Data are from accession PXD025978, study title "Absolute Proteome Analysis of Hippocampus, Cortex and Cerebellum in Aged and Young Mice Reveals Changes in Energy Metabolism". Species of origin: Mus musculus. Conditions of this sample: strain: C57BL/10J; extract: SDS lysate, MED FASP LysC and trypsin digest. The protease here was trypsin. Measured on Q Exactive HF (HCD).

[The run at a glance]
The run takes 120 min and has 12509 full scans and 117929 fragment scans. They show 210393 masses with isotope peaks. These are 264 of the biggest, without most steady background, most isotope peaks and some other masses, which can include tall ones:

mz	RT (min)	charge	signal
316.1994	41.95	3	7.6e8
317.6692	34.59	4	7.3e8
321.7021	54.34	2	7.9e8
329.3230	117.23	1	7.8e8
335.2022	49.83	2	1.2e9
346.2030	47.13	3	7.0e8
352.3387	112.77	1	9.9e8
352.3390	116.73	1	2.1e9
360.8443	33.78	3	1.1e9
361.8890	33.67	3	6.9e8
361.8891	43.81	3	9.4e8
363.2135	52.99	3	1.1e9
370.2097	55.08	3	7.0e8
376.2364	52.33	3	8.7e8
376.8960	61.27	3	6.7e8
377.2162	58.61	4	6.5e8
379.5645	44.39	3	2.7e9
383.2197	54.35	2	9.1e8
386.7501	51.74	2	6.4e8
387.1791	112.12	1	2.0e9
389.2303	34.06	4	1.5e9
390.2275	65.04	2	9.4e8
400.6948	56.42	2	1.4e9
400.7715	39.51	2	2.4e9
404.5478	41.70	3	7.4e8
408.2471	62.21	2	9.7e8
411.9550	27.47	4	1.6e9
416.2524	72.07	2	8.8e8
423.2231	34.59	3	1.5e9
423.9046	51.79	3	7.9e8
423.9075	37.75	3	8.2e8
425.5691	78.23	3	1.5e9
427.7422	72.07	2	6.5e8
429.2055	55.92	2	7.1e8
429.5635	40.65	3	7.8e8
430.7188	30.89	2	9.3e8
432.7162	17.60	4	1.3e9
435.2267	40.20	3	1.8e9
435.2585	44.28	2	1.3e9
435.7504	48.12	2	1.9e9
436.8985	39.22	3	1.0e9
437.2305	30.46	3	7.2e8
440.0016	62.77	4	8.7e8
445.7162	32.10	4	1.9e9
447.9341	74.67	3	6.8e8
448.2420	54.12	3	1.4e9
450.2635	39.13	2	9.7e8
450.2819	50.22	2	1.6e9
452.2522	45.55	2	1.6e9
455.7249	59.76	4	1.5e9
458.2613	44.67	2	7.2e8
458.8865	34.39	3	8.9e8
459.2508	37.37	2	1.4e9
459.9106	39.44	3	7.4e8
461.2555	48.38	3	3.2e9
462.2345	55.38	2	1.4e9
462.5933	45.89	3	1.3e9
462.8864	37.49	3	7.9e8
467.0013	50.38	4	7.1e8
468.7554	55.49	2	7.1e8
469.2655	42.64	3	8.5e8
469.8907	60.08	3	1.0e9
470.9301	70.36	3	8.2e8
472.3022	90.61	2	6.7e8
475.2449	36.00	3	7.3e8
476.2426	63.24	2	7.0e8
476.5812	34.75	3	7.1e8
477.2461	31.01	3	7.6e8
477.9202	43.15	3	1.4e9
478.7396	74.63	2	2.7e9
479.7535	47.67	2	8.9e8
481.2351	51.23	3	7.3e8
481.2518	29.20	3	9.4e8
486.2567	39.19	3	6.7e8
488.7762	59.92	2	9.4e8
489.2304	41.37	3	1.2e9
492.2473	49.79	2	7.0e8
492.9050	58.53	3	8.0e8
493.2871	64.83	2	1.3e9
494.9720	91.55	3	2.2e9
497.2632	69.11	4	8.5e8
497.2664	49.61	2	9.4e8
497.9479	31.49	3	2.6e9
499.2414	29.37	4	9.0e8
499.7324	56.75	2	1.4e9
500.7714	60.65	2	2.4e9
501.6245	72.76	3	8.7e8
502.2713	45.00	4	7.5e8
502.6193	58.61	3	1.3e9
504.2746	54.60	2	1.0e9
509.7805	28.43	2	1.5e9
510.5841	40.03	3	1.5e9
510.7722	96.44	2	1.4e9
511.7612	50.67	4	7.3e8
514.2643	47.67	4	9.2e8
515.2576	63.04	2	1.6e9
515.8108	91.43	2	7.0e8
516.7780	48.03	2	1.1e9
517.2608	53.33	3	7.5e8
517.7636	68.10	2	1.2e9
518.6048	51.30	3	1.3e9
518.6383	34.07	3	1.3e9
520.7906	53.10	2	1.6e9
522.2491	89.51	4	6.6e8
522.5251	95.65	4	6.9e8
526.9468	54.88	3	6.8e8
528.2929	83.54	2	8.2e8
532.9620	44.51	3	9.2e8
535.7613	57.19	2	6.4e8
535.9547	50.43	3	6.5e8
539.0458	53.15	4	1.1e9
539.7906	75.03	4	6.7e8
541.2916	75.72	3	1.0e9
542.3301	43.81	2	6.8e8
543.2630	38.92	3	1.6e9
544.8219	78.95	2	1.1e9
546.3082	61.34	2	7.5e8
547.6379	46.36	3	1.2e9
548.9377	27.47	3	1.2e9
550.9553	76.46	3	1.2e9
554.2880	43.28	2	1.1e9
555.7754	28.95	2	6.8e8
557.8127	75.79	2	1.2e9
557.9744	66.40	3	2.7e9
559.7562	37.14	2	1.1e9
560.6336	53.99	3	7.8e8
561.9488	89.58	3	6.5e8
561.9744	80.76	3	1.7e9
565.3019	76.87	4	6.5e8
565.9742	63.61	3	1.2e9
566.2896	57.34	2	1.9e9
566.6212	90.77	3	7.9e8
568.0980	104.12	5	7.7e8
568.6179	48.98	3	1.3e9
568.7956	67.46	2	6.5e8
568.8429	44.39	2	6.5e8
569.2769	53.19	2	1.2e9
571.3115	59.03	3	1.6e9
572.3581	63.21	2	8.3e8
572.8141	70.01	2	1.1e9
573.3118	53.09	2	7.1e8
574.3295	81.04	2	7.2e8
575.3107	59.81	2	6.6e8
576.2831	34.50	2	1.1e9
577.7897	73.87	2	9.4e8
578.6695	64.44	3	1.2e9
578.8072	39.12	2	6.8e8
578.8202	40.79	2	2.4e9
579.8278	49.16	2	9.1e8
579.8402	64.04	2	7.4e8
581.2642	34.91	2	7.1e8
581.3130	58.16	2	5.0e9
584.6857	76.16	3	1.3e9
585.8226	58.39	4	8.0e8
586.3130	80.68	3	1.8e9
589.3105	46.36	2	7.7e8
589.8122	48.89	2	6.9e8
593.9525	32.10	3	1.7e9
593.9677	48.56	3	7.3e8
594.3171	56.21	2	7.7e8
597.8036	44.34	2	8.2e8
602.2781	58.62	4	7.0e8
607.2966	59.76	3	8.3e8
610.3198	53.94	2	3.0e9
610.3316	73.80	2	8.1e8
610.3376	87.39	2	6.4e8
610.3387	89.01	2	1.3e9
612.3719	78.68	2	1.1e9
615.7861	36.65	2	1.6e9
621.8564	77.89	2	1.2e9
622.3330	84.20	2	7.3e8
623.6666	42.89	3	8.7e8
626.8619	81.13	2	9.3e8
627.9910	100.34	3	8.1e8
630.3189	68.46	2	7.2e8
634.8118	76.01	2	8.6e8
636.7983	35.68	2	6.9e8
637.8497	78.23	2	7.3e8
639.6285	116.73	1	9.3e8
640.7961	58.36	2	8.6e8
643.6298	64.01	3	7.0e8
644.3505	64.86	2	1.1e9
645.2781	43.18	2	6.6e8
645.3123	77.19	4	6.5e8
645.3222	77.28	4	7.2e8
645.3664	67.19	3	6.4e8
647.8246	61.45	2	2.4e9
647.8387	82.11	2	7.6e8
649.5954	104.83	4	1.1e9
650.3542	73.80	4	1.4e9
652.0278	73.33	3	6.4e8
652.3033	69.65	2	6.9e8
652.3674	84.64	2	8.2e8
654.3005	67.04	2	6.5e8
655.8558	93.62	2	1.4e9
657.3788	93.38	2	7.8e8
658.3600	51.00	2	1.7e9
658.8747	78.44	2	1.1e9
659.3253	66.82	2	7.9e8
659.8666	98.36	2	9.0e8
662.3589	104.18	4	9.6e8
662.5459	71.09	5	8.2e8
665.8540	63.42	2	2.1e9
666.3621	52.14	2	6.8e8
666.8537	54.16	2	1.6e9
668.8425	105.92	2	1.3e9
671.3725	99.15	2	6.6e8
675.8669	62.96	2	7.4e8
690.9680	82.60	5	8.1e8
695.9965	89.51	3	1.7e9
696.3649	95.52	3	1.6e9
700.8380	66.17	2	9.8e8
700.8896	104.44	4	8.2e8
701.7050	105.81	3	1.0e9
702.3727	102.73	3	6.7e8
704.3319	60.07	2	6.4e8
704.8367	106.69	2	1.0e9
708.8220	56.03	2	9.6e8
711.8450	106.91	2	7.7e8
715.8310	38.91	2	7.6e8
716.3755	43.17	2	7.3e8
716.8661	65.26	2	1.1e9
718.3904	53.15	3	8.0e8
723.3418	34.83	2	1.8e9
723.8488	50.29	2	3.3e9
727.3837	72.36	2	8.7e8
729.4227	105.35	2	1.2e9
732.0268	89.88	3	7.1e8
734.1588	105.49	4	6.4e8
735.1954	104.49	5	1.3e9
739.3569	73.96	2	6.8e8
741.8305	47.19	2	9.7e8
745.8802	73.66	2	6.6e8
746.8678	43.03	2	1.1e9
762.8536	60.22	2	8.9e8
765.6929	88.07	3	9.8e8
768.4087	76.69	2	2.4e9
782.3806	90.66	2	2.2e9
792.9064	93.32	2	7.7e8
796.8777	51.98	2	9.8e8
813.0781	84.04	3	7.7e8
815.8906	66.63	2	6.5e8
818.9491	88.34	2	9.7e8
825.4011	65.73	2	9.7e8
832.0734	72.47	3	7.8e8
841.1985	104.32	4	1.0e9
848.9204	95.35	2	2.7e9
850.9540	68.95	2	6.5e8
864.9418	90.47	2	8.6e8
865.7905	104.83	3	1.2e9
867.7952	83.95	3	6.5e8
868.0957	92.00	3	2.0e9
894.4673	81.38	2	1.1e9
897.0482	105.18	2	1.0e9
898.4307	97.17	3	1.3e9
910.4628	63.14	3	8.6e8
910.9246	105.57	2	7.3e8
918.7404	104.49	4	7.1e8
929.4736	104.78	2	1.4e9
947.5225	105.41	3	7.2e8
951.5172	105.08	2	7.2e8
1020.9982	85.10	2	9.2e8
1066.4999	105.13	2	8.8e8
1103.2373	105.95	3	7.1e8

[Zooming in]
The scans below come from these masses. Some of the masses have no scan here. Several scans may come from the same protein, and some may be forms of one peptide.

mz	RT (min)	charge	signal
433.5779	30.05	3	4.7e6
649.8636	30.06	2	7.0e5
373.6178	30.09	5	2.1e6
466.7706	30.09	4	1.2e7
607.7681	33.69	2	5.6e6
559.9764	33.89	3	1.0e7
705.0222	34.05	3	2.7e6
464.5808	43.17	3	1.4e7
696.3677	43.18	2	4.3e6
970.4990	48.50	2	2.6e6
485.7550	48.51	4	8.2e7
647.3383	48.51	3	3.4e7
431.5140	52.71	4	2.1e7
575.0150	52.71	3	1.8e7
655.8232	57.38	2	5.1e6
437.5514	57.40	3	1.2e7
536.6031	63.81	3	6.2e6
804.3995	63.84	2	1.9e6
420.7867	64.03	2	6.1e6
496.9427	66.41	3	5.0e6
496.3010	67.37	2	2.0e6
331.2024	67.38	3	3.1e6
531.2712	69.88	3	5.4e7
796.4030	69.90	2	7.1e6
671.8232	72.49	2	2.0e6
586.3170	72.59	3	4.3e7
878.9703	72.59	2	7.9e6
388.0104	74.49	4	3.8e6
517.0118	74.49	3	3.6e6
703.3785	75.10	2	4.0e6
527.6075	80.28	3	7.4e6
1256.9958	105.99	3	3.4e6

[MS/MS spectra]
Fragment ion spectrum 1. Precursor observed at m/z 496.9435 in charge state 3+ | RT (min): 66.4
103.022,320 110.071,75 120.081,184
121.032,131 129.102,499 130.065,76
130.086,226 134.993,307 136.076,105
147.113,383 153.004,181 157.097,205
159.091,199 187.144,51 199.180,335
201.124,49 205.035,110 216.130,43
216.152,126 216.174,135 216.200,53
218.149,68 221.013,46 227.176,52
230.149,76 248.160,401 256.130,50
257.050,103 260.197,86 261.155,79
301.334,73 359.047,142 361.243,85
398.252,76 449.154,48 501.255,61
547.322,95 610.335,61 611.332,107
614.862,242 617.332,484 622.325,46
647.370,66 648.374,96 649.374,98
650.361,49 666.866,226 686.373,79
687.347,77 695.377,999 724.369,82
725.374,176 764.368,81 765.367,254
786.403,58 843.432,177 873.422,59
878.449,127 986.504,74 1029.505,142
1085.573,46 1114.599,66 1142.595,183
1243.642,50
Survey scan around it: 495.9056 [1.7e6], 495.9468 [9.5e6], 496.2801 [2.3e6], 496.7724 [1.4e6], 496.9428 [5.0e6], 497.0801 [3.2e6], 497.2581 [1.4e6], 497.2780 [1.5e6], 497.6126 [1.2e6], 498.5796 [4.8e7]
Peak labels: 129.102 (a2), 130.086 (y1-NH3), 147.113 (y1), 157.097 (b2), 159.091 (imm(W)), 230.149 (y2-H2O), 248.160 (y2), 361.243 (y3), 547.322 (y4), 617.332 (y10^2), 666.866 (y11^2), 686.373 (y12-H2O^2), 695.377 (y12^2)
Hits:
- VGVSSRINEWLTK: 99%

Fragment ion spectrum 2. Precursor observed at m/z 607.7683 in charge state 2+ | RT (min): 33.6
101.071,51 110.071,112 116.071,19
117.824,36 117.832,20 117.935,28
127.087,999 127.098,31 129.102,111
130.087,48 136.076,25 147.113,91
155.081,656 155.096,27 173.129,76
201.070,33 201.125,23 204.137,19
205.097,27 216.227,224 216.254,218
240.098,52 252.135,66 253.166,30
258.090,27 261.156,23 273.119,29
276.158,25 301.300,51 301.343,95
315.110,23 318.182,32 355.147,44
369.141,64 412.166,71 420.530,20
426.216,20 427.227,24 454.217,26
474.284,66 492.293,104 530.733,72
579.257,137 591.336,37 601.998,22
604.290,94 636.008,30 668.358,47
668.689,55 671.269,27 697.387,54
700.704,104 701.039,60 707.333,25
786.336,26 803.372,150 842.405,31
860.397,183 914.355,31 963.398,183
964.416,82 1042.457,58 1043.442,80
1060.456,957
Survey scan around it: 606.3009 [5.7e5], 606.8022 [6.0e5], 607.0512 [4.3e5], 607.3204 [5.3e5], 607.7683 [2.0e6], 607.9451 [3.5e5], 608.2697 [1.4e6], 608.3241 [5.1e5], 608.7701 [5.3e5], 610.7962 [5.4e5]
Peak labels: 127.087 (a2), 129.102 (y1-H2O), 130.087 (y1-NH3), 147.113 (y1), 155.081 (b2), 201.070 (internal PC), 252.135 (b3), 258.090 (internal PCG), 276.158 (y2), 355.147 (b4), 412.166 (b5), 530.733 (y10^2), 579.257 (y11^2), 786.336 (y7-NH3), 803.372 (y7), 860.397 (y8), 963.398 (y9), 1042.457 (y10-H2O), 1043.442 (y10-NH3), 1060.456 (y10)
Hits:
- GPPCGPVNCNEK: 99%

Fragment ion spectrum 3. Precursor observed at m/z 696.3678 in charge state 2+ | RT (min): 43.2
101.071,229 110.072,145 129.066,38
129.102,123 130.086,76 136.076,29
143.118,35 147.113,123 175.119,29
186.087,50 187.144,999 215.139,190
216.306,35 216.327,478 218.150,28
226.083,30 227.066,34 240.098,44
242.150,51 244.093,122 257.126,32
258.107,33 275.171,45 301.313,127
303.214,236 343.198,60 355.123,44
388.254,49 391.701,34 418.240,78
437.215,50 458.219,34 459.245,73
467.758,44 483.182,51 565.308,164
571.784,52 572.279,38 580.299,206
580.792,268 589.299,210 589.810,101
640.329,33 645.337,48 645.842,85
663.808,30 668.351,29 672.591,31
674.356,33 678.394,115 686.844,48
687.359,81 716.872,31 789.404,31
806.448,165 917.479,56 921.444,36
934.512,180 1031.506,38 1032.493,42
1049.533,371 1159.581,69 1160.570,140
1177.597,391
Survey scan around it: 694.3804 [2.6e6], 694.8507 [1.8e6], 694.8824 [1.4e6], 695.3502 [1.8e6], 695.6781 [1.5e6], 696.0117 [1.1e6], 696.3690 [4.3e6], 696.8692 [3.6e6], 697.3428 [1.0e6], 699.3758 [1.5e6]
Peak labels: 101.071 (imm(Q)), 129.102 (y1-H2O), 130.086 (y1-NH3), 147.113 (y1), 187.144 (a2), 215.139 (b2), 242.150 (internal IQ), 244.093 (internal QD), 257.126 (internal QQ), 303.214 (y2), 343.198 (b3), 418.240 (y3), 458.219 (b4), 459.245 (y7-NH3^2), 467.758 (y7^2), 565.308 (y4), 580.299 (y9-H2O^2), 580.792 (y9-NH3^2), 589.299 (y9^2), 645.842 (y10^2), 678.394 (y5), 687.359 (precursor-H2O^2), 806.448 (y6), 917.479 (y7-NH3), 934.512 (y7), 1049.533 (y8), 1159.581 (y9-H2O), 1160.570 (y9-NH3), 1177.597 (y9)
Hits:
- TIQDQQLFDRK: 99%

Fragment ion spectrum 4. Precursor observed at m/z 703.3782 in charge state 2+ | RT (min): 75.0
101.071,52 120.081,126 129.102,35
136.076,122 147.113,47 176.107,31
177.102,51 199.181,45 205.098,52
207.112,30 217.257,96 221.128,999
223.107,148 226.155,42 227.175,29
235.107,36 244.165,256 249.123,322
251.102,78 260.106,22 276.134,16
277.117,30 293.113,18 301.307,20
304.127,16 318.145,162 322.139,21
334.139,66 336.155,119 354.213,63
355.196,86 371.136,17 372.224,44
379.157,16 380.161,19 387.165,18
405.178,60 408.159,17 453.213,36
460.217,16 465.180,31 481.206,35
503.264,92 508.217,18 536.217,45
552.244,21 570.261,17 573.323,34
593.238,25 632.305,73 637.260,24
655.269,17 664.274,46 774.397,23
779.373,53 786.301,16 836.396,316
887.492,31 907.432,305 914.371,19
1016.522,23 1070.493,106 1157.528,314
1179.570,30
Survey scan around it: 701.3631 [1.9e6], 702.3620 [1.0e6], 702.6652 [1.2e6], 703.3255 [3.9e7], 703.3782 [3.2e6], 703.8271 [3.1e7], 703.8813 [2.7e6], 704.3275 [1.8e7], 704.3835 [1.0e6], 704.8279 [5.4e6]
Peak labels: 129.102 (y1-H2O), 136.076 (imm(Y)), 147.113 (y1), 199.181 (a2), 227.175 (b2), 372.224 (b3-H2O), 573.323 (y5), 774.397 (y7), 887.492 (y8), 1016.522 (y9)
Hits:
- LLYELSNPEISK: 90%
Probable co-eluting peptide: TFSYAGFEMQPK (2+, m/z 703.33): 244.165 (y2), 249.123 (b2), 336.155 (b3), 503.264 (y4), 632.305 (y5), 779.373 (y6), 836.396 (y7), 907.432 (y8), 1070.493 (y9), 1157.528 (y10)

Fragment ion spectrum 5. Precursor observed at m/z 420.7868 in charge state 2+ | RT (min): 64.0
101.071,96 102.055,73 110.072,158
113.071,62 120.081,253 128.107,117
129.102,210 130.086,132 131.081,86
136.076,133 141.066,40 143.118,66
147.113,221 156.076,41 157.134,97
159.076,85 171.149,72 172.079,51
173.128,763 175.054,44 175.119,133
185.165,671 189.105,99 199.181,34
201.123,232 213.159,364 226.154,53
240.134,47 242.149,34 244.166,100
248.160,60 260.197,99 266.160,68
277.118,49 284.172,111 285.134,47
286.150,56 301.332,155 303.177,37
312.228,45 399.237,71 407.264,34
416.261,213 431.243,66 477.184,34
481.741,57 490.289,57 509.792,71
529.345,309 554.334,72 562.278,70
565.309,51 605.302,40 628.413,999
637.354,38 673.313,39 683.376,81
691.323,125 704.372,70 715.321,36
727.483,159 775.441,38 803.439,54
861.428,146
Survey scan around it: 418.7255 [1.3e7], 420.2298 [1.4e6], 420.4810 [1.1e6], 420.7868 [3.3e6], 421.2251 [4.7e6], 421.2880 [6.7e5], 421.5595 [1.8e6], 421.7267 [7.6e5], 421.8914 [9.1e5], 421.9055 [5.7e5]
Peak labels: 101.071 (imm(Q)), 175.119 (y1), 185.165 (a2), 213.159 (b2), 286.150 (y2-NH3), 303.177 (y2), 312.228 (b3), 399.237 (y3-NH3), 416.261 (y3), 529.345 (y4), 628.413 (y5), 727.483 (y6)
Hits:
- IVVLLQR: 60%
- LVVLLQR: 30%
Probable co-eluting peptide: TVVTGIEMFHK (3+, m/z 421.23): 147.113 (y1), 201.123 (b2), 284.172 (y2), 431.243 (y3), 562.278 (y4), 691.323 (y5), 861.428 (y7)

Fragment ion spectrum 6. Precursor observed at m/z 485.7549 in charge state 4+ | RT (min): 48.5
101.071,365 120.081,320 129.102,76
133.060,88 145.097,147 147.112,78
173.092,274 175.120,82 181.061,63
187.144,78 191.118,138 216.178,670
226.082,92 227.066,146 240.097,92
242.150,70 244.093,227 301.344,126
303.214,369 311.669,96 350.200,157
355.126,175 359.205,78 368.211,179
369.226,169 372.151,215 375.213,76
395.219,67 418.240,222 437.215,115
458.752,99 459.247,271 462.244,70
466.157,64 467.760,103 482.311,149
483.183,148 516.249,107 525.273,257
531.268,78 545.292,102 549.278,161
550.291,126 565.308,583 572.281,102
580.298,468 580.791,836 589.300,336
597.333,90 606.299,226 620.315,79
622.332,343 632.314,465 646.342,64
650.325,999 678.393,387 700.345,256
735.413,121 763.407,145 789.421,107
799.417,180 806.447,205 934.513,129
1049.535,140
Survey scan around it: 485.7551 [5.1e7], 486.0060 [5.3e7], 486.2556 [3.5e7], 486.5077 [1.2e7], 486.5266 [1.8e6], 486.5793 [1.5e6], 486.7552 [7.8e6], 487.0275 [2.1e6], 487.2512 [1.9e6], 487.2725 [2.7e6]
Compared with scan 3, the neutral mass is about 548.27 Da heavier. Shared peaks include that scan's y3, y4, y5, y6, y7, y7^2, y8 and y9^2. Shifted by that mass: scan 3's b2 to 763.407 (b7 here).
Peak labels: 101.071 (imm(Q)), 120.081 (imm(F)), 129.102 (y1-H2O), 147.112 (y1), 191.118 (a2), 242.150 (internal IQ), 244.093 (internal QD), 303.214 (y2), 372.151 (internal QDQ), 375.213 (b3), 395.219 (y6-NH3^2), 418.240 (y3), 458.752 (y7-H2O^2), 459.247 (y7-NH3^2), 462.244 (b4), 467.760 (y7^2), 525.273 (y8^2), 531.268 (b5-H2O), 549.278 (b5), 565.308 (y4), 580.298 (y9-H2O^2), 580.791 (y9-NH3^2), 589.300 (y9^2), 622.332 (a6), 632.314 (b6-H2O), 650.325 (b6), 678.393 (y5), 735.413 (a7), 763.407 (b7), 789.421 (y6-NH3), 806.447 (y6), 934.513 (y7), 1049.535 (y8)
Hits:
- AFRSSTIQDQQLFDRK: 99%
Probable co-eluting peptide: TAVCDIPPR (2+, m/z 486.25): 173.092 (b2), 175.120 (y1), 369.226 (y3), 482.311 (y4), 597.333 (y5), 700.345 (y6), 799.417 (y7)

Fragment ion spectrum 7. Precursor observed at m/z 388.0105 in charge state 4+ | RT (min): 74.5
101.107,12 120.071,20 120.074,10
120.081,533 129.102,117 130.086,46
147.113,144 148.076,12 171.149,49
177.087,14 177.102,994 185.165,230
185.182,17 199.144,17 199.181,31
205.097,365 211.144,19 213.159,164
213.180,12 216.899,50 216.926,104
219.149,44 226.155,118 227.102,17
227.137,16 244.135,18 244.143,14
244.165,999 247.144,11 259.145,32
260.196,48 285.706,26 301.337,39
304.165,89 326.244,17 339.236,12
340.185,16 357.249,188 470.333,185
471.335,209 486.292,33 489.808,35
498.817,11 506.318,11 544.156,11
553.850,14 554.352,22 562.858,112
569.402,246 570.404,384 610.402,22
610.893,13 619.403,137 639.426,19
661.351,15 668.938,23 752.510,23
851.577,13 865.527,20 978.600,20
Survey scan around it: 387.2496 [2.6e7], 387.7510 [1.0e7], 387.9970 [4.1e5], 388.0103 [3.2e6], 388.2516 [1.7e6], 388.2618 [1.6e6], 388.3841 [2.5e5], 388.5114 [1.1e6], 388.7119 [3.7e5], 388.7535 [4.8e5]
Peak labels: 101.107 (imm(K)), 129.102 (y1-H2O), 130.086 (y1-NH3), 147.113 (y1), 185.165 (a2), 213.159 (b2), 260.196 (y2), 486.292 (y4), 506.318 (y8^2), 553.850 (y9-H2O^2), 554.352 (y9-NH3^2), 562.858 (y9^2), 610.402 (y10-H2O^2), 610.893 (y10-NH3^2), 619.403 (y10^2), 668.938 (y11^2)
Hits:
- IVVLLQRLKPEIK: 95%
Probable co-eluting peptide: GFVLLPK (2+, m/z 387.25): 205.097 (b2), 244.165 (y2), 304.165 (b3), 357.249 (y3), 470.333 (y4), 569.402 (y5)

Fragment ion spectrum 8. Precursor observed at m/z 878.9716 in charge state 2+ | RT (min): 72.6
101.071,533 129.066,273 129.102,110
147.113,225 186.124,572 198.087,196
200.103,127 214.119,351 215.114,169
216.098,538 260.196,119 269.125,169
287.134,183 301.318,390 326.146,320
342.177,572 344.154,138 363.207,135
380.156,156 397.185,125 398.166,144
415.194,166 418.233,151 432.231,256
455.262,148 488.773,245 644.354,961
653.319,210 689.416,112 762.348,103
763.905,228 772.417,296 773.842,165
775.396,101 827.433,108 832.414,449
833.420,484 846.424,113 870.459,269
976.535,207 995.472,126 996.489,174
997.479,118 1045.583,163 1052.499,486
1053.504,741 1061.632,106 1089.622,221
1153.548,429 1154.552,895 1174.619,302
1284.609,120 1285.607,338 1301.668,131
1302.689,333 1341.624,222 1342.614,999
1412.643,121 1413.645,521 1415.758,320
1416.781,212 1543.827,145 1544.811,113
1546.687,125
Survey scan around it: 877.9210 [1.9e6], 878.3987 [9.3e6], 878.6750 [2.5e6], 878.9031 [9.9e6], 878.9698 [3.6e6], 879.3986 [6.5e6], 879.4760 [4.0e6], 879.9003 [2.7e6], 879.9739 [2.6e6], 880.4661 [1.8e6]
Peak labels: 101.071 (imm(Q)), 129.102 (y1-H2O), 147.113 (y1), 186.124 (a2), 214.119 (b2), 260.196 (y2), 342.177 (b3), 363.207 (y3), 455.262 (b4), 689.416 (y6), 763.905 (y13-NH3^2), 772.417 (y13^2), 870.459 (precursor-NH3^2), 1045.583 (y9), 1174.619 (y10), 1302.689 (y11), 1415.758 (y12), 1543.827 (y13)
Hits:
- NVQLQENEIRGLCLK: 99%
Probable co-eluting peptide: LMRHDPLLIPGNDQIDNMDSNVK (3+, m/z 879.11): 653.319 (b5), 976.535 (b8), 1089.622 (b9), 1546.687 (y14)

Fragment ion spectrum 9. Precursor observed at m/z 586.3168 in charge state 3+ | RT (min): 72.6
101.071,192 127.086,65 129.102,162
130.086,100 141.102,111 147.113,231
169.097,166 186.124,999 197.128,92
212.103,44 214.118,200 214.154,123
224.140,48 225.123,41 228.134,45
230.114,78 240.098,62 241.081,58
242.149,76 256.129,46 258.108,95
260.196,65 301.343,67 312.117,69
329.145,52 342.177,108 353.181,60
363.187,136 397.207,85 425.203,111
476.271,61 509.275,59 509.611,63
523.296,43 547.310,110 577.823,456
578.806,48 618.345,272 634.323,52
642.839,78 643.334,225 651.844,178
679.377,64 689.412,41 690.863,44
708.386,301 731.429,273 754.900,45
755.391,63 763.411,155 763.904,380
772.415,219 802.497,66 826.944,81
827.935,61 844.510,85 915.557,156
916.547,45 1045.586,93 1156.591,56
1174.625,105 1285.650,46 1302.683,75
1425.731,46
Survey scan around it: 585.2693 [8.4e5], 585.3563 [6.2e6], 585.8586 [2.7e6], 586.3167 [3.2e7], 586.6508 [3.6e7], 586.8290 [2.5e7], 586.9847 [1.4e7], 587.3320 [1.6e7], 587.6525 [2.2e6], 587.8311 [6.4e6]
The same neutral mass as scan 8, in a different charge state and at about the same time. Recurring here: that scan's b3, y1, y2, y6, y9, y10, y11 and y13^2.
Peak labels: 101.071 (imm(Q)), 129.102 (y1-H2O), 130.086 (y1-NH3), 147.113 (y1), 186.124 (a2), 214.118 (b2), 214.154 (internal QL-CO), 228.134 (internal VQ), 242.149 (internal QL), 260.196 (y2), 342.177 (b3), 523.296 (y9^2), 578.806 (y10-H2O^2), 642.839 (y11-H2O^2), 643.334 (y11-NH3^2), 651.844 (y11^2), 689.412 (y6), 708.386 (y12^2), 763.411 (y13-H2O^2), 763.904 (y13-NH3^2), 772.415 (y13^2), 802.497 (y7), 1045.586 (y9), 1174.625 (y10), 1285.650 (y11-NH3), 1302.683 (y11)
Hits:
- NVQLQENEIRGLCLK: 99%
Probable co-eluting peptide: QEALLAAISEK (2+, m/z 586.83): 258.108 (b2), 329.145 (b3), 363.187 (y3), 476.271 (y4), 547.310 (y5), 618.345 (y6), 731.429 (y7), 844.510 (y8)

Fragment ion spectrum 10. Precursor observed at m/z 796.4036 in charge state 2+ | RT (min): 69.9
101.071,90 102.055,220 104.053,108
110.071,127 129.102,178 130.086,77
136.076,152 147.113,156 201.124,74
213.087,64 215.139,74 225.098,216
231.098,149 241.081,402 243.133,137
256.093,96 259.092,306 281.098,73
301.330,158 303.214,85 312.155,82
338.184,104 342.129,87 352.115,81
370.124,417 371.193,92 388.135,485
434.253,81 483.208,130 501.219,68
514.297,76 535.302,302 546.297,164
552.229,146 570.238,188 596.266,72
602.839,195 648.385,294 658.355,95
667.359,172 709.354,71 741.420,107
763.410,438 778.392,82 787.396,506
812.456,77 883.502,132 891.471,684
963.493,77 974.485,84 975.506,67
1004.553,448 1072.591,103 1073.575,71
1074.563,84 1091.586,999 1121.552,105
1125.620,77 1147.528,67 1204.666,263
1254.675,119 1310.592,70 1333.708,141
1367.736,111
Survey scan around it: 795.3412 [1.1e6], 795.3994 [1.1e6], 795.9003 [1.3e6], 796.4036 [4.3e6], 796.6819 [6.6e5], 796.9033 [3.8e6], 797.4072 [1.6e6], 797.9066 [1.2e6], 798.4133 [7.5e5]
Peak labels: 101.071 (imm(Q)), 102.055 (a1), 104.053 (imm(M)), 129.102 (y1-H2O), 130.086 (y1-NH3), 147.113 (y1), 201.124 (internal LS), 215.139 (internal IT), 231.098 (a2), 241.081 (b2-H2O), 243.133 (internal EL), 259.092 (b2), 303.214 (y2), 370.124 (b3-H2O), 388.135 (b3), 434.253 (y3), 483.208 (b4-H2O), 501.219 (b4), 535.302 (y4), 546.297 (y9^2), 570.238 (b5-H2O), 602.839 (y10^2), 648.385 (y5), 658.355 (y11-H2O^2), 667.359 (y11^2), 763.410 (y6), 787.396 (precursor-H2O^2), 891.471 (y7), 1004.553 (y8), 1073.575 (y9-H2O), 1074.563 (y9-NH3), 1091.586 (y9), 1204.666 (y10), 1333.708 (y11)
Hits:
- EEELSLQDITMRK: 99%

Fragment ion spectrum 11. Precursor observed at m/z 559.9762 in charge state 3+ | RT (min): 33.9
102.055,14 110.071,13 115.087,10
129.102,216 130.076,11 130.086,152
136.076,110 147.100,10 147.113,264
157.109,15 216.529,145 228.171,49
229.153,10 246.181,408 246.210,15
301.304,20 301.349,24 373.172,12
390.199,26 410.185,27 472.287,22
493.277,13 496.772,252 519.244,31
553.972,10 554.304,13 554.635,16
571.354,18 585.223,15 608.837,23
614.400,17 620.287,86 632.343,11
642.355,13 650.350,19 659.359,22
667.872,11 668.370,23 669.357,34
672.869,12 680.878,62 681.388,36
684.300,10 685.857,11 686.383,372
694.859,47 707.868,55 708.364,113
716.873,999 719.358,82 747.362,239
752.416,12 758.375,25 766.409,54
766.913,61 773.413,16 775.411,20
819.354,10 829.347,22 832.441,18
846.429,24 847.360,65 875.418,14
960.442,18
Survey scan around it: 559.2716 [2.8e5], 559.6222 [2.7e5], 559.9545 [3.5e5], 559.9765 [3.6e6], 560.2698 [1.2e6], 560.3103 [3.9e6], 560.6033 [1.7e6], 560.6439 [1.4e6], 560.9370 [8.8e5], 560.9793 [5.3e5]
Peak labels: 129.102 (y1-H2O), 130.086 (y1-NH3), 147.113 (y1), 228.171 (y2-H2O), 229.153 (y2-NH3), 246.181 (y2), 472.287 (b4), 496.772 (y9^2), 553.972 (precursor-H2O^3), 554.304 (precursor-NH3^3), 554.635 (precursor-NH3^3 13C), 571.354 (b5), 608.837 (b11^2), 650.350 (b12-H2O^2), 659.359 (b12^2), 668.370 (b6-H2O), 669.357 (b6-NH3), 686.383 (b6), 707.868 (b13-H2O^2), 708.364 (b13-NH3^2), 716.873 (b13^2), 766.409 (b14^2), 766.913 (b14^2 13C), 773.413 (b7)
Hits:
- RTTLVDSRTSVTDVK: 99%
Probable co-eluting peptide: YGSSHTDVIVTENEK (3+, m/z 560.27): 390.199 (y3), 519.244 (y4), 620.287 (y5), 719.358 (y6), 832.441 (y7), 847.360 (b8), 960.442 (b9)

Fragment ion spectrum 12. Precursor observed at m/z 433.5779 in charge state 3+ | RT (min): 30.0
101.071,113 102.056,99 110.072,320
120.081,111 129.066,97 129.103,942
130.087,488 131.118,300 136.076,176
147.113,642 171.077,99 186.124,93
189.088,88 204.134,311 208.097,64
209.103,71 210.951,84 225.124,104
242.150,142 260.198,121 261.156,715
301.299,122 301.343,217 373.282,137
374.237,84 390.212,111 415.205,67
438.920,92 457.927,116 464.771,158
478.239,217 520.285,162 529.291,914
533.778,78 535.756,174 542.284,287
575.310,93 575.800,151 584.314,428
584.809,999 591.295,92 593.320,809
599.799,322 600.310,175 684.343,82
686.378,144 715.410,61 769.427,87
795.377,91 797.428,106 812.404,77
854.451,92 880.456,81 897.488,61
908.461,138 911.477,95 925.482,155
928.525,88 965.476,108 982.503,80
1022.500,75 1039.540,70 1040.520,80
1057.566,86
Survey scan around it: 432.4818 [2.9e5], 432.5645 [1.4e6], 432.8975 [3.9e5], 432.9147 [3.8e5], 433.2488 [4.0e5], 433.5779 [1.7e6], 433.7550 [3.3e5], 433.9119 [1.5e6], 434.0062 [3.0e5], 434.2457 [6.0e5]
Peak labels: 101.071 (imm(Q)), 102.056 (imm(E)), 129.103 (y1-H2O), 130.087 (y1-NH3), 147.113 (y1), 186.124 (y2-H2O), 204.134 (y2), 225.124 (b2-NH3), 242.150 (b2), 261.156 (y3), 374.237 (y4), 464.771 (y9^2), 520.285 (y10-H2O^2), 529.291 (y10^2), 542.284 (y6-NH3), 584.314 (b5), 584.809 (y11-NH3^2), 593.320 (y11^2), 715.410 (y7), 854.451 (b7), 897.488 (a8), 908.461 (b8-NH3), 925.482 (b8), 928.525 (y9), 1057.566 (y10)
Hits:
- IQENVRNAIGGK: 99%

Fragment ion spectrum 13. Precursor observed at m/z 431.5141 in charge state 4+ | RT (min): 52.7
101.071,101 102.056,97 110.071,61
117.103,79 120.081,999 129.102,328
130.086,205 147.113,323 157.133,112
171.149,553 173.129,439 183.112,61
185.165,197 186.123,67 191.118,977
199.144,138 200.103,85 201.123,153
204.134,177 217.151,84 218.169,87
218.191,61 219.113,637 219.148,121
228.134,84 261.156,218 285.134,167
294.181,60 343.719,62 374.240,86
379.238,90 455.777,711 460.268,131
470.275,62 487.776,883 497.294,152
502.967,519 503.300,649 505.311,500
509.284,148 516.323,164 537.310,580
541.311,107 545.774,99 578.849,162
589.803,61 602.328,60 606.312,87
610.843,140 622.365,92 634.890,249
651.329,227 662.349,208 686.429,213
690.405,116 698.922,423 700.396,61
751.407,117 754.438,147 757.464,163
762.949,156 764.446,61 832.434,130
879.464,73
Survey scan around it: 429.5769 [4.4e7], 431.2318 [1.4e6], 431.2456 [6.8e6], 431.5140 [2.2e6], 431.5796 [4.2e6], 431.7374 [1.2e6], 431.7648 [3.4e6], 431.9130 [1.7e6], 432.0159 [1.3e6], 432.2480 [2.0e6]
Peak labels: 101.071 (imm(Q)), 102.056 (imm(E)), 129.102 (y1-H2O), 130.086 (y1-NH3), 147.113 (y1), 171.149 (a2), 199.144 (b2), 343.719 (y6^2), 379.238 (y7^2), 516.323 (y4), 634.890 (y11^2), 686.429 (y6), 690.405 (y12-NH3^2), 698.922 (y12^2), 754.438 (y13-NH3^2), 757.464 (y7), 762.949 (y13^2)
Hits:
- VVQQLRLEAGLNRVK: 99%

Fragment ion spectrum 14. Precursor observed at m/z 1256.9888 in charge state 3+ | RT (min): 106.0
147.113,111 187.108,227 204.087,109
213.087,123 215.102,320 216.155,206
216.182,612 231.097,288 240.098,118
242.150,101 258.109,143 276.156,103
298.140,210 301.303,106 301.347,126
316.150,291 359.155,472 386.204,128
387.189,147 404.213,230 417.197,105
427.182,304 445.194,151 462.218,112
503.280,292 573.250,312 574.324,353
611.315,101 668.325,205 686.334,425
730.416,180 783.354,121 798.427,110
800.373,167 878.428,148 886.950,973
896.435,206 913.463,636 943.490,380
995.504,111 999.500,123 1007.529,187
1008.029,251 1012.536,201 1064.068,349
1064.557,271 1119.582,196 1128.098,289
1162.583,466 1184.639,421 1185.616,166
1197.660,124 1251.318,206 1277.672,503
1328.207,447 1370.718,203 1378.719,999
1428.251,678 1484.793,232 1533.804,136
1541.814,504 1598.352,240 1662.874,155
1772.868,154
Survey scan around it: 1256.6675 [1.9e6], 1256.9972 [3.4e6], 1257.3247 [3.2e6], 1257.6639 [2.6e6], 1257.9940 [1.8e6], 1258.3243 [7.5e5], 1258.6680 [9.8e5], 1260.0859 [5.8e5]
Peak labels: 147.113 (y1), 187.108 (a2), 213.087 (internal TE-H2O), 215.102 (b2), 231.097 (internal TE), 240.098 (internal EQ-H2O), 242.150 (internal QL), 258.109 (internal EQ), 276.156 (y2), 298.140 (b3-H2O), 316.150 (b3), 359.155 (internal TEQ), 386.204 (y3-H2O), 387.189 (y3-NH3), 404.213 (y3), 417.197 (a4), 427.182 (b4-H2O), 445.194 (b4), 503.280 (y4), 573.250 (b5), 574.324 (y5), 611.315 (internal PRIED), 668.325 (b6-H2O), 686.334 (b6), 730.416 (y7), 783.354 (b7-NH3), 800.373 (b7), 878.428 (y16-NH3^2), 886.950 (y16^2), 896.435 (b8-NH3), 913.463 (b8), 943.490 (y17^2), 995.504 (b9-NH3), 1007.529 (y18^2), 1008.029 (y18^2 13C), 1012.536 (b9), 1064.068 (y19^2), 1119.582 (y20-NH3^2), 1128.098 (y20^2), 1162.583 (y11), 1184.639 (y21^2), 1277.672 (y22^2), 1328.207 (y23^2), 1378.719 (y24^2), 1428.251 (y25^2), 1484.793 (y26^2), 1541.814 (y27^2), 1598.352 (y28^2), 1772.868 (y16)
Hits:
- DVTEQLNLVTTWLQLQIPRIEDGNNFGVAVQEK isolated at M+1: 99%

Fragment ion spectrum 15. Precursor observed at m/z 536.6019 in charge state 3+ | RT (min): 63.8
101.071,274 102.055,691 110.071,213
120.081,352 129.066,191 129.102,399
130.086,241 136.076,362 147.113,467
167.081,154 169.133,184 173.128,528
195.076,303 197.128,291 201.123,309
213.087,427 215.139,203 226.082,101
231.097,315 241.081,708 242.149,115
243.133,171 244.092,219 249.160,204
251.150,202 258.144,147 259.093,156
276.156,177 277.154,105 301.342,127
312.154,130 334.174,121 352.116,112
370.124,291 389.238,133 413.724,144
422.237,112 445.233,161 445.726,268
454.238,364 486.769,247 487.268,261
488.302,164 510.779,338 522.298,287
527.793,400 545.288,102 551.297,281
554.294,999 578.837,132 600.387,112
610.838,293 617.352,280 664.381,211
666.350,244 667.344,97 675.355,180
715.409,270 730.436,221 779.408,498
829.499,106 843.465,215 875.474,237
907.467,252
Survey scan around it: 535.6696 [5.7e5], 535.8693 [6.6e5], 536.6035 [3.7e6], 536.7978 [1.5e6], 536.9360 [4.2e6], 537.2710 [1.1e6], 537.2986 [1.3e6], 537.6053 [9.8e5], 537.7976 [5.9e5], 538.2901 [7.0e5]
Compared with scan 10, this peptide measures about 15.99 Da heavier. The peaks in common include scan 10's b2 and y1. Moved by the same mass, divided by the ion's charge: that scan's y4 to 551.297, y5 to 664.381, y6 to 779.408, y7 to 907.467, y9^2 to 554.294.
Peak labels: 101.071 (imm(Q)), 102.055 (a1), 129.102 (y1-H2O), 130.086 (y1-NH3), 147.113 (y1), 173.128 (internal LS-CO), 197.128 (internal IT-H2O), 201.123 (internal LS), 215.139 (internal IT), 231.097 (a2), 241.081 (b2-H2O), 242.149 (internal LQ), 243.133 (internal EL), 244.092 (internal QD), 259.093 (b2), 276.156 (y4^2), 370.124 (b3-H2O), 422.237 (y7-CH4SO^2), 445.233 (y7-H2O^2), 445.726 (y7-NH3^2), 454.238 (y7^2), 510.779 (y8^2), 522.298 (y9-CH4SO^2), 545.288 (y9-H2O^2), 551.297 (y4), 554.294 (y9^2), 578.837 (y10-CH4SO^2), 600.387 (y5-CH4SO), 610.838 (y10^2), 664.381 (y5), 666.350 (y11-H2O^2), 675.355 (y11^2), 715.409 (y6-CH4SO), 779.408 (y6), 843.465 (y7-CH4SO), 907.467 (y7)
Hits:
- EEELSLQDITM[Oxidation]RK: 99%

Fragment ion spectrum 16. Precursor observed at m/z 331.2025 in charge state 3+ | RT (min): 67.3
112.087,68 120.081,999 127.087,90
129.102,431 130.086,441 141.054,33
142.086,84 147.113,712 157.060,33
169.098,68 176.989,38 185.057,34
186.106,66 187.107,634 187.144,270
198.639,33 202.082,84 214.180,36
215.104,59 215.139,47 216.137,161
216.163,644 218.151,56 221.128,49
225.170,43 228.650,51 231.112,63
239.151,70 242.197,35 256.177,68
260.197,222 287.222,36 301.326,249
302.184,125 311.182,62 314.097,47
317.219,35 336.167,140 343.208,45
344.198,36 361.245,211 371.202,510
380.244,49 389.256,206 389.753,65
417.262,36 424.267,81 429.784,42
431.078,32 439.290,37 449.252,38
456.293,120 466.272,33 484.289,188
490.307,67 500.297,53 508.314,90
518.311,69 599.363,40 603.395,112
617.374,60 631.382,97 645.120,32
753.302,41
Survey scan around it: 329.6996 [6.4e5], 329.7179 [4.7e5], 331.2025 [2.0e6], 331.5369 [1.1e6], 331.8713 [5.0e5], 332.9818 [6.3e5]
Peak labels: 112.087 (imm(R-NH3)), 120.081 (imm(F)), 129.102 (y1-H2O), 130.086 (y1-NH3), 147.113 (y1), 186.106 (b3^2), 187.107 (a2), 187.144 (internal TL-CO), 215.104 (b2), 215.139 (internal TL), 256.177 (internal VR), 260.197 (y2), 343.208 (a3), 361.245 (y3), 371.202 (b3), 380.244 (y6-H2O^2), 389.256 (y6^2), 417.262 (internal RIF), 429.784 (y7-H2O^2), 456.293 (a4), 466.272 (b4-H2O), 484.289 (b4), 490.307 (y4-H2O), 508.314 (y4), 518.311 (internal RIFT), 603.395 (y5-H2O)
Hits:
- DVRIFTLK: 99%

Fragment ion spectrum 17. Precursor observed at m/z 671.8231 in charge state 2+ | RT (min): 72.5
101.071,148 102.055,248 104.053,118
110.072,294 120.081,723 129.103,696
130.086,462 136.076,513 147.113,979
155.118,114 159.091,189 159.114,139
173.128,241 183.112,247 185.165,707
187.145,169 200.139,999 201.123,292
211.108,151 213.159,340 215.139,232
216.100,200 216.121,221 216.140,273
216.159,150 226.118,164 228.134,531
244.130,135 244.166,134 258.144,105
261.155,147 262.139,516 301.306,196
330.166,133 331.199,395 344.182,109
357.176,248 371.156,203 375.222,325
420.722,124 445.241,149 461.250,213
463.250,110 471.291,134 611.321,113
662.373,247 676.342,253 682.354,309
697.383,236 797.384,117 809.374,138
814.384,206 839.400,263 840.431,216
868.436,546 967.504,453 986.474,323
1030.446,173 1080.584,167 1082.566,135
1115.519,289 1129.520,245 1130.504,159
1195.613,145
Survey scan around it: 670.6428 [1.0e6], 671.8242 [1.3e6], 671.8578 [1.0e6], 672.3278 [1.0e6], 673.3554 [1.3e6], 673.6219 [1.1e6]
Peak labels: 101.071 (imm(Q)), 102.055 (imm(E)), 120.081 (imm(F)), 129.103 (y1-H2O), 130.086 (y1-NH3), 136.076 (imm(Y)), 147.113 (y1), 159.091 (imm(W)), 200.139 (a2), 211.108 (b2-NH3), 228.134 (b2), 258.144 (y2-NH3), 357.176 (b3), 461.250 (y3), 676.342 (y5), 839.400 (y6), 986.474 (y7), 1115.519 (y8)
Hits:
- NLEFYSQWQK: 99%

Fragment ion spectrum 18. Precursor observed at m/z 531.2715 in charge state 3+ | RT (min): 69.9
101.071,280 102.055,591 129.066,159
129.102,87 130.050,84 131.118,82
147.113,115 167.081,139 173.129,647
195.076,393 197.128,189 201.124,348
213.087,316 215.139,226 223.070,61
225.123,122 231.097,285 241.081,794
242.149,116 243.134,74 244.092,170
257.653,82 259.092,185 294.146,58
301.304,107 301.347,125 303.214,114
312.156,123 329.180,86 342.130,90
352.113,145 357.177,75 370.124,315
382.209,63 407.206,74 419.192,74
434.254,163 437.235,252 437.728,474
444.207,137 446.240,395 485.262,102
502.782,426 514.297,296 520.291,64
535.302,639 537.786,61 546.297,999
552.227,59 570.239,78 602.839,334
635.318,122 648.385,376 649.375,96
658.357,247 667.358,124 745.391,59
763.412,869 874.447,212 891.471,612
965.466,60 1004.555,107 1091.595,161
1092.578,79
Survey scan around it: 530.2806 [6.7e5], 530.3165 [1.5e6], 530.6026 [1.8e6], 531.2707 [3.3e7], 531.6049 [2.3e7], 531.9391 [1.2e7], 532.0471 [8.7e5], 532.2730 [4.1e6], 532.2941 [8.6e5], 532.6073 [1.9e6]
The same neutral mass as scan 10, in a different charge state and at about the same time. Recurring here: that scan's y5, y6, y7, y8, y9, y9^2, y10^2 and y11^2.
Peak labels: 101.071 (imm(Q)), 102.055 (a1), 129.102 (y1-H2O), 147.113 (y1), 173.129 (internal LS-CO), 197.128 (internal IT-H2O), 201.124 (internal LS), 215.139 (internal IT), 225.123 (internal EL-H2O), 231.097 (a2), 241.081 (b2-H2O), 242.149 (internal LQ), 243.134 (internal EL), 244.092 (internal QD), 259.092 (b2), 303.214 (y2), 329.180 (internal SLQ), 357.177 (internal LQD), 370.124 (b3-H2O), 382.209 (y6^2), 434.254 (y3), 437.235 (y7-H2O^2), 437.728 (y7-NH3^2), 444.207 (internal SLQD), 446.240 (y7^2), 502.782 (y8^2), 535.302 (y4), 537.786 (y9-NH3^2), 546.297 (y9^2), 570.239 (b5-H2O), 602.839 (y10^2), 648.385 (y5), 658.357 (y11-H2O^2), 667.358 (y11^2), 763.412 (y6), 874.447 (y7-NH3), 891.471 (y7), 1004.555 (y8), 1091.595 (y9)
Hits:
- EEELSLQDITMRK: 99%

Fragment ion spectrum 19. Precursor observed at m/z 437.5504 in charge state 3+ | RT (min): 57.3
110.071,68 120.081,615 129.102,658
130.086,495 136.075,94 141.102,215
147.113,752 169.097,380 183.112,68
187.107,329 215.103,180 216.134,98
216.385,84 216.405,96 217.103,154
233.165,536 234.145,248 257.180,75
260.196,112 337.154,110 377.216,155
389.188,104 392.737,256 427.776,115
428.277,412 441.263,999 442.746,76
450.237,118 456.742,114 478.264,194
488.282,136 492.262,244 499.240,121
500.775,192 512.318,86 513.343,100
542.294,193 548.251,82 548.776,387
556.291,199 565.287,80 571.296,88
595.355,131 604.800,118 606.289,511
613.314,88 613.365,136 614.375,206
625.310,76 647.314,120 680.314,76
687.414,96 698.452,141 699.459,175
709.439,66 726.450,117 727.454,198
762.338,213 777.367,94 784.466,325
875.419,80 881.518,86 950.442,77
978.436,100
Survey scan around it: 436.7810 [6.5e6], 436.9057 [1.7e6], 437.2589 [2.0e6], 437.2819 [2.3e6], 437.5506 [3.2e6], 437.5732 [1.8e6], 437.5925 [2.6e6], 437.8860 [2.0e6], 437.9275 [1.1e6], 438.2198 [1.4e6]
Peak labels: 120.081 (imm(F)), 129.102 (y1-H2O), 130.086 (y1-NH3), 147.113 (y1), 187.107 (a2), 215.103 (b2), 216.134 (y2-H2O), 234.145 (y2), 337.154 (y3), 450.237 (y4), 499.240 (y8^2), 548.776 (y9^2), 606.289 (y10^2)
Hits:
- VDVFREDLCSK: 99%

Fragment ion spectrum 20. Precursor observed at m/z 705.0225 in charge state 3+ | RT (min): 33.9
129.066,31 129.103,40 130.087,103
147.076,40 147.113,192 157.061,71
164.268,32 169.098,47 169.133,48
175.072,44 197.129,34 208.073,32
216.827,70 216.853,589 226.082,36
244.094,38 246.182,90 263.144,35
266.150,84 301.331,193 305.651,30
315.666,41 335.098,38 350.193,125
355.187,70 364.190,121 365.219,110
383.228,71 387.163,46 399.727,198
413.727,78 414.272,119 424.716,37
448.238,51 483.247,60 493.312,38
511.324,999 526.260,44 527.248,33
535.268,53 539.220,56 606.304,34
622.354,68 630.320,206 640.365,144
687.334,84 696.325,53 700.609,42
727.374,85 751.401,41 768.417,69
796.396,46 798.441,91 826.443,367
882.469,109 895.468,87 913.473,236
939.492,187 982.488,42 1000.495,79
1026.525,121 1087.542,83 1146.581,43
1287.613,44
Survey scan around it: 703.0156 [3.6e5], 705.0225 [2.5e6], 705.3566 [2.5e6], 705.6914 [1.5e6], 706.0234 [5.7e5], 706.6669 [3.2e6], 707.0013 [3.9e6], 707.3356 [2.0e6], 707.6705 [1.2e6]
Peak labels: 129.103 (y1-H2O), 130.087 (y1-NH3), 147.076 (internal SS-CO), 147.113 (y1), 157.061 (internal SS-H2O), 169.098 (b2-H2O), 169.133 (internal PV-CO), 175.072 (internal SS), 197.129 (internal PV), 246.182 (y2), 263.144 (b5-H2O^2), 266.150 (internal PPA), 315.666 (b6^2), 355.187 (b7-H2O^2), 364.190 (b7^2), 365.219 (internal PPAV), 387.163 (internal SGNQ), 413.727 (b8^2), 414.272 (y4), 448.238 (b9-H2O^2), 511.324 (y5), 526.260 (b5-NH3), 535.268 (b11-H2O^2), 622.354 (y6-H2O), 630.320 (b6), 640.365 (y6), 727.374 (b7), 751.401 (y7-NH3), 768.417 (y7), 826.443 (b8), 882.469 (y8), 895.468 (b9-H2O), 913.473 (b9), 939.492 (y9), 982.488 (b10-H2O), 1000.495 (b10), 1026.525 (y10), 1087.542 (b11), 1287.613 (y13)
Hits:
- VSARESPVSSSSGNQEPPAVK: 99%

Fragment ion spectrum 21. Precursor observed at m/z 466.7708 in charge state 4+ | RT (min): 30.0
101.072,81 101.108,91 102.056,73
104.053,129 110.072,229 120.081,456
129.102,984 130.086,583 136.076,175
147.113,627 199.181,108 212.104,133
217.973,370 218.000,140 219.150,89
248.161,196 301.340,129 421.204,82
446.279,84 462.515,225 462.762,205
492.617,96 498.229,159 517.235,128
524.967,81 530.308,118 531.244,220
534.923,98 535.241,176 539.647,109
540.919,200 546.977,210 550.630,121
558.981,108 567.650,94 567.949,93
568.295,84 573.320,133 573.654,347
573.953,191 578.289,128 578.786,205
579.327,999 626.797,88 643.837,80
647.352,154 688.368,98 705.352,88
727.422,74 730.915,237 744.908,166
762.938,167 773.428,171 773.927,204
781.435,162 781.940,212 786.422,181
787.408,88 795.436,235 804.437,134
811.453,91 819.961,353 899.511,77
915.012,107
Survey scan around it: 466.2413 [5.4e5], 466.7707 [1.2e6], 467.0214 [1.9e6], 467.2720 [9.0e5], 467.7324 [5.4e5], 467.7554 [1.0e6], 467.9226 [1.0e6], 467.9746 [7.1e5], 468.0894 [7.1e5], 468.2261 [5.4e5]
Peak labels: 101.108 (a1), 104.053 (imm(M)), 129.102 (y1-H2O), 130.086 (y1-NH3), 147.113 (y1), 248.161 (y2), 462.515 (precursor-NH3^4), 462.762 (precursor-NH3^4 13C), 539.647 (b15^3), 546.977 (y15^3), 573.320 (b16^3), 579.327 (y16^3), 727.422 (y13^2), 762.938 (y14^2), 811.453 (y15-NH3^2), 819.961 (y15^2), 899.511 (y8)
Hits:
- KPNATRPVTPPRGMITK: 90%

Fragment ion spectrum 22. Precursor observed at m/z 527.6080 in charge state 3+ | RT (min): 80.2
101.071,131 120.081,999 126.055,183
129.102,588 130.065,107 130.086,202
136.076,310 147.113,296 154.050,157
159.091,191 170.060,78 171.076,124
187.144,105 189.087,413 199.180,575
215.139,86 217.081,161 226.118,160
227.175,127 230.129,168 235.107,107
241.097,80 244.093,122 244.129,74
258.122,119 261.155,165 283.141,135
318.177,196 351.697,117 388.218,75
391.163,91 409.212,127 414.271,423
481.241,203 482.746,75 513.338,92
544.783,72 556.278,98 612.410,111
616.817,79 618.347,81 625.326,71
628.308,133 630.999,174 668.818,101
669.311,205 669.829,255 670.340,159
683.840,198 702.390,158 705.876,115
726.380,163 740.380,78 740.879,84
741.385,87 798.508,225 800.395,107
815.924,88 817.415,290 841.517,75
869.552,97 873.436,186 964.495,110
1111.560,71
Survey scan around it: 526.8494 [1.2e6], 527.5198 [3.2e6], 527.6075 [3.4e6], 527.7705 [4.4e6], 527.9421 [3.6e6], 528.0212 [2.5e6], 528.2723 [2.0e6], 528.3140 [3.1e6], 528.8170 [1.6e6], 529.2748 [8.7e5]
Peak labels: 101.071 (imm(Q)), 120.081 (imm(F)), 129.102 (y1-H2O), 130.086 (y1-NH3), 147.113 (y1), 159.091 (imm(W)), 670.340 (y12^2)
Hits:
- LQLASWDGCSLFIK: 60%
- something else: 40%
Probable co-eluting peptide: WASVVVPLGK (2+, m/z 528.32): 258.122 (b2), 414.271 (y4), 513.338 (y5), 612.410 (y6), 798.508 (y8)

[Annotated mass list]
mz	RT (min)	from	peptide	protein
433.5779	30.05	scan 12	IQENVRNAIGGK	Itih3
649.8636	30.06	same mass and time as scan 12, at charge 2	IQENVRNAIGGK	Itih3
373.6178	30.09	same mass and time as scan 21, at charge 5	KPNATRPVTPPRGMITK	Ppp1cc
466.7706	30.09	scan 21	KPNATRPVTPPRGMITK	Ppp1cc
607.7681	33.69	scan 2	GPPCGPVNCNEK	Psme1
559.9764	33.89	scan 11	RTTLVDSRTSVTDVK	Seh1l
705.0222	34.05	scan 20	VSARESPVSSSSGNQEPPAVK	Dmxl1
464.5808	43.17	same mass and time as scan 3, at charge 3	TIQDQQLFDRK	Wasf1
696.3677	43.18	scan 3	TIQDQQLFDRK	Wasf1
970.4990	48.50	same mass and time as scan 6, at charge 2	AFRSSTIQDQQLFDRK	Wasf1
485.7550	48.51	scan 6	AFRSSTIQDQQLFDRK	Wasf1
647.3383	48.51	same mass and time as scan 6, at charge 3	AFRSSTIQDQQLFDRK	Wasf1
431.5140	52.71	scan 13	VVQQLRLEAGLNRVK	Gng5
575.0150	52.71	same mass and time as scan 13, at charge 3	VVQQLRLEAGLNRVK	Gng5
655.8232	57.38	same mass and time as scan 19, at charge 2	VDVFREDLCSK	Psme1
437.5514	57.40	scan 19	VDVFREDLCSK	Psme1
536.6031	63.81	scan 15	EEELSLQDITM[Oxidation]RK	Wasf1
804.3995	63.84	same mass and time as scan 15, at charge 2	EEELSLQDITM[Oxidation]RK	Wasf1
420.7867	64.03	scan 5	IVVLLQR (I or L uncertain)	Psme1
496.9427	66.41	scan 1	VGVSSRINEWLTK	Cald1
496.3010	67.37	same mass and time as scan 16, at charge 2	DVRIFTLK	Seh1l
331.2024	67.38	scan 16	DVRIFTLK	Seh1l
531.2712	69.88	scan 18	EEELSLQDITMRK	Wasf1
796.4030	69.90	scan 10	EEELSLQDITMRK	Wasf1
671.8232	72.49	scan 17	NLEFYSQWQK	Dmxl1
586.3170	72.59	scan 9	NVQLQENEIRGLCLK	Ppp1cc
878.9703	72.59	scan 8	NVQLQENEIRGLCLK	Ppp1cc
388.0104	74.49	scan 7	IVVLLQRLKPEIK	Psme1
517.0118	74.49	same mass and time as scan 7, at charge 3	IVVLLQRLKPEIK	Psme1
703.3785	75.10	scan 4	LLYELSNPEISK	Dmxl1
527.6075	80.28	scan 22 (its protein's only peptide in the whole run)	LQLASWDGCSLFIK (uncertain)	Myo7b, if the peptide is right (rests on one peptide)
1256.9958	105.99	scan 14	DVTEQLNLVTTWLQLQIPRIEDGNNFGVAVQEK isolated at M+1	Psme1

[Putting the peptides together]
- Scans 2, 5, 7, 14 and 19: 5 peptides of Proteasome activator complex subunit 1 (Psme1, P97371). These scans cover residues 14-24 and 98-155 of its 249 residues.
- Scans 3, 6, 10, 15 and 18: 3 peptides of Actin-binding protein WASF1 (Wasf1, Q8R5H6). These scans cover residues 87-115 of its 559 residues.
- Scans 4, 17 and 20: 3 peptides of DmX-like protein 1 (Dmxl1, Q6PNC0). These scans cover residues 94-103, 780-791 and 2387-2407 of its 3013 residues.
- Scans 8, 9 and 21: 2 peptides of Serine/threonine-protein phosphatase PP1-gamma catalytic subunit (Ppp1cc, P63087). These scans cover residues 27-41 and 303-319 of its 323 residues.
- Scans 11 and 16: 2 peptides of Nucleoporin SEH1 (Seh1l, Q8R2U0). These scans cover residues 106-120 and 244-251 of its 360 residues.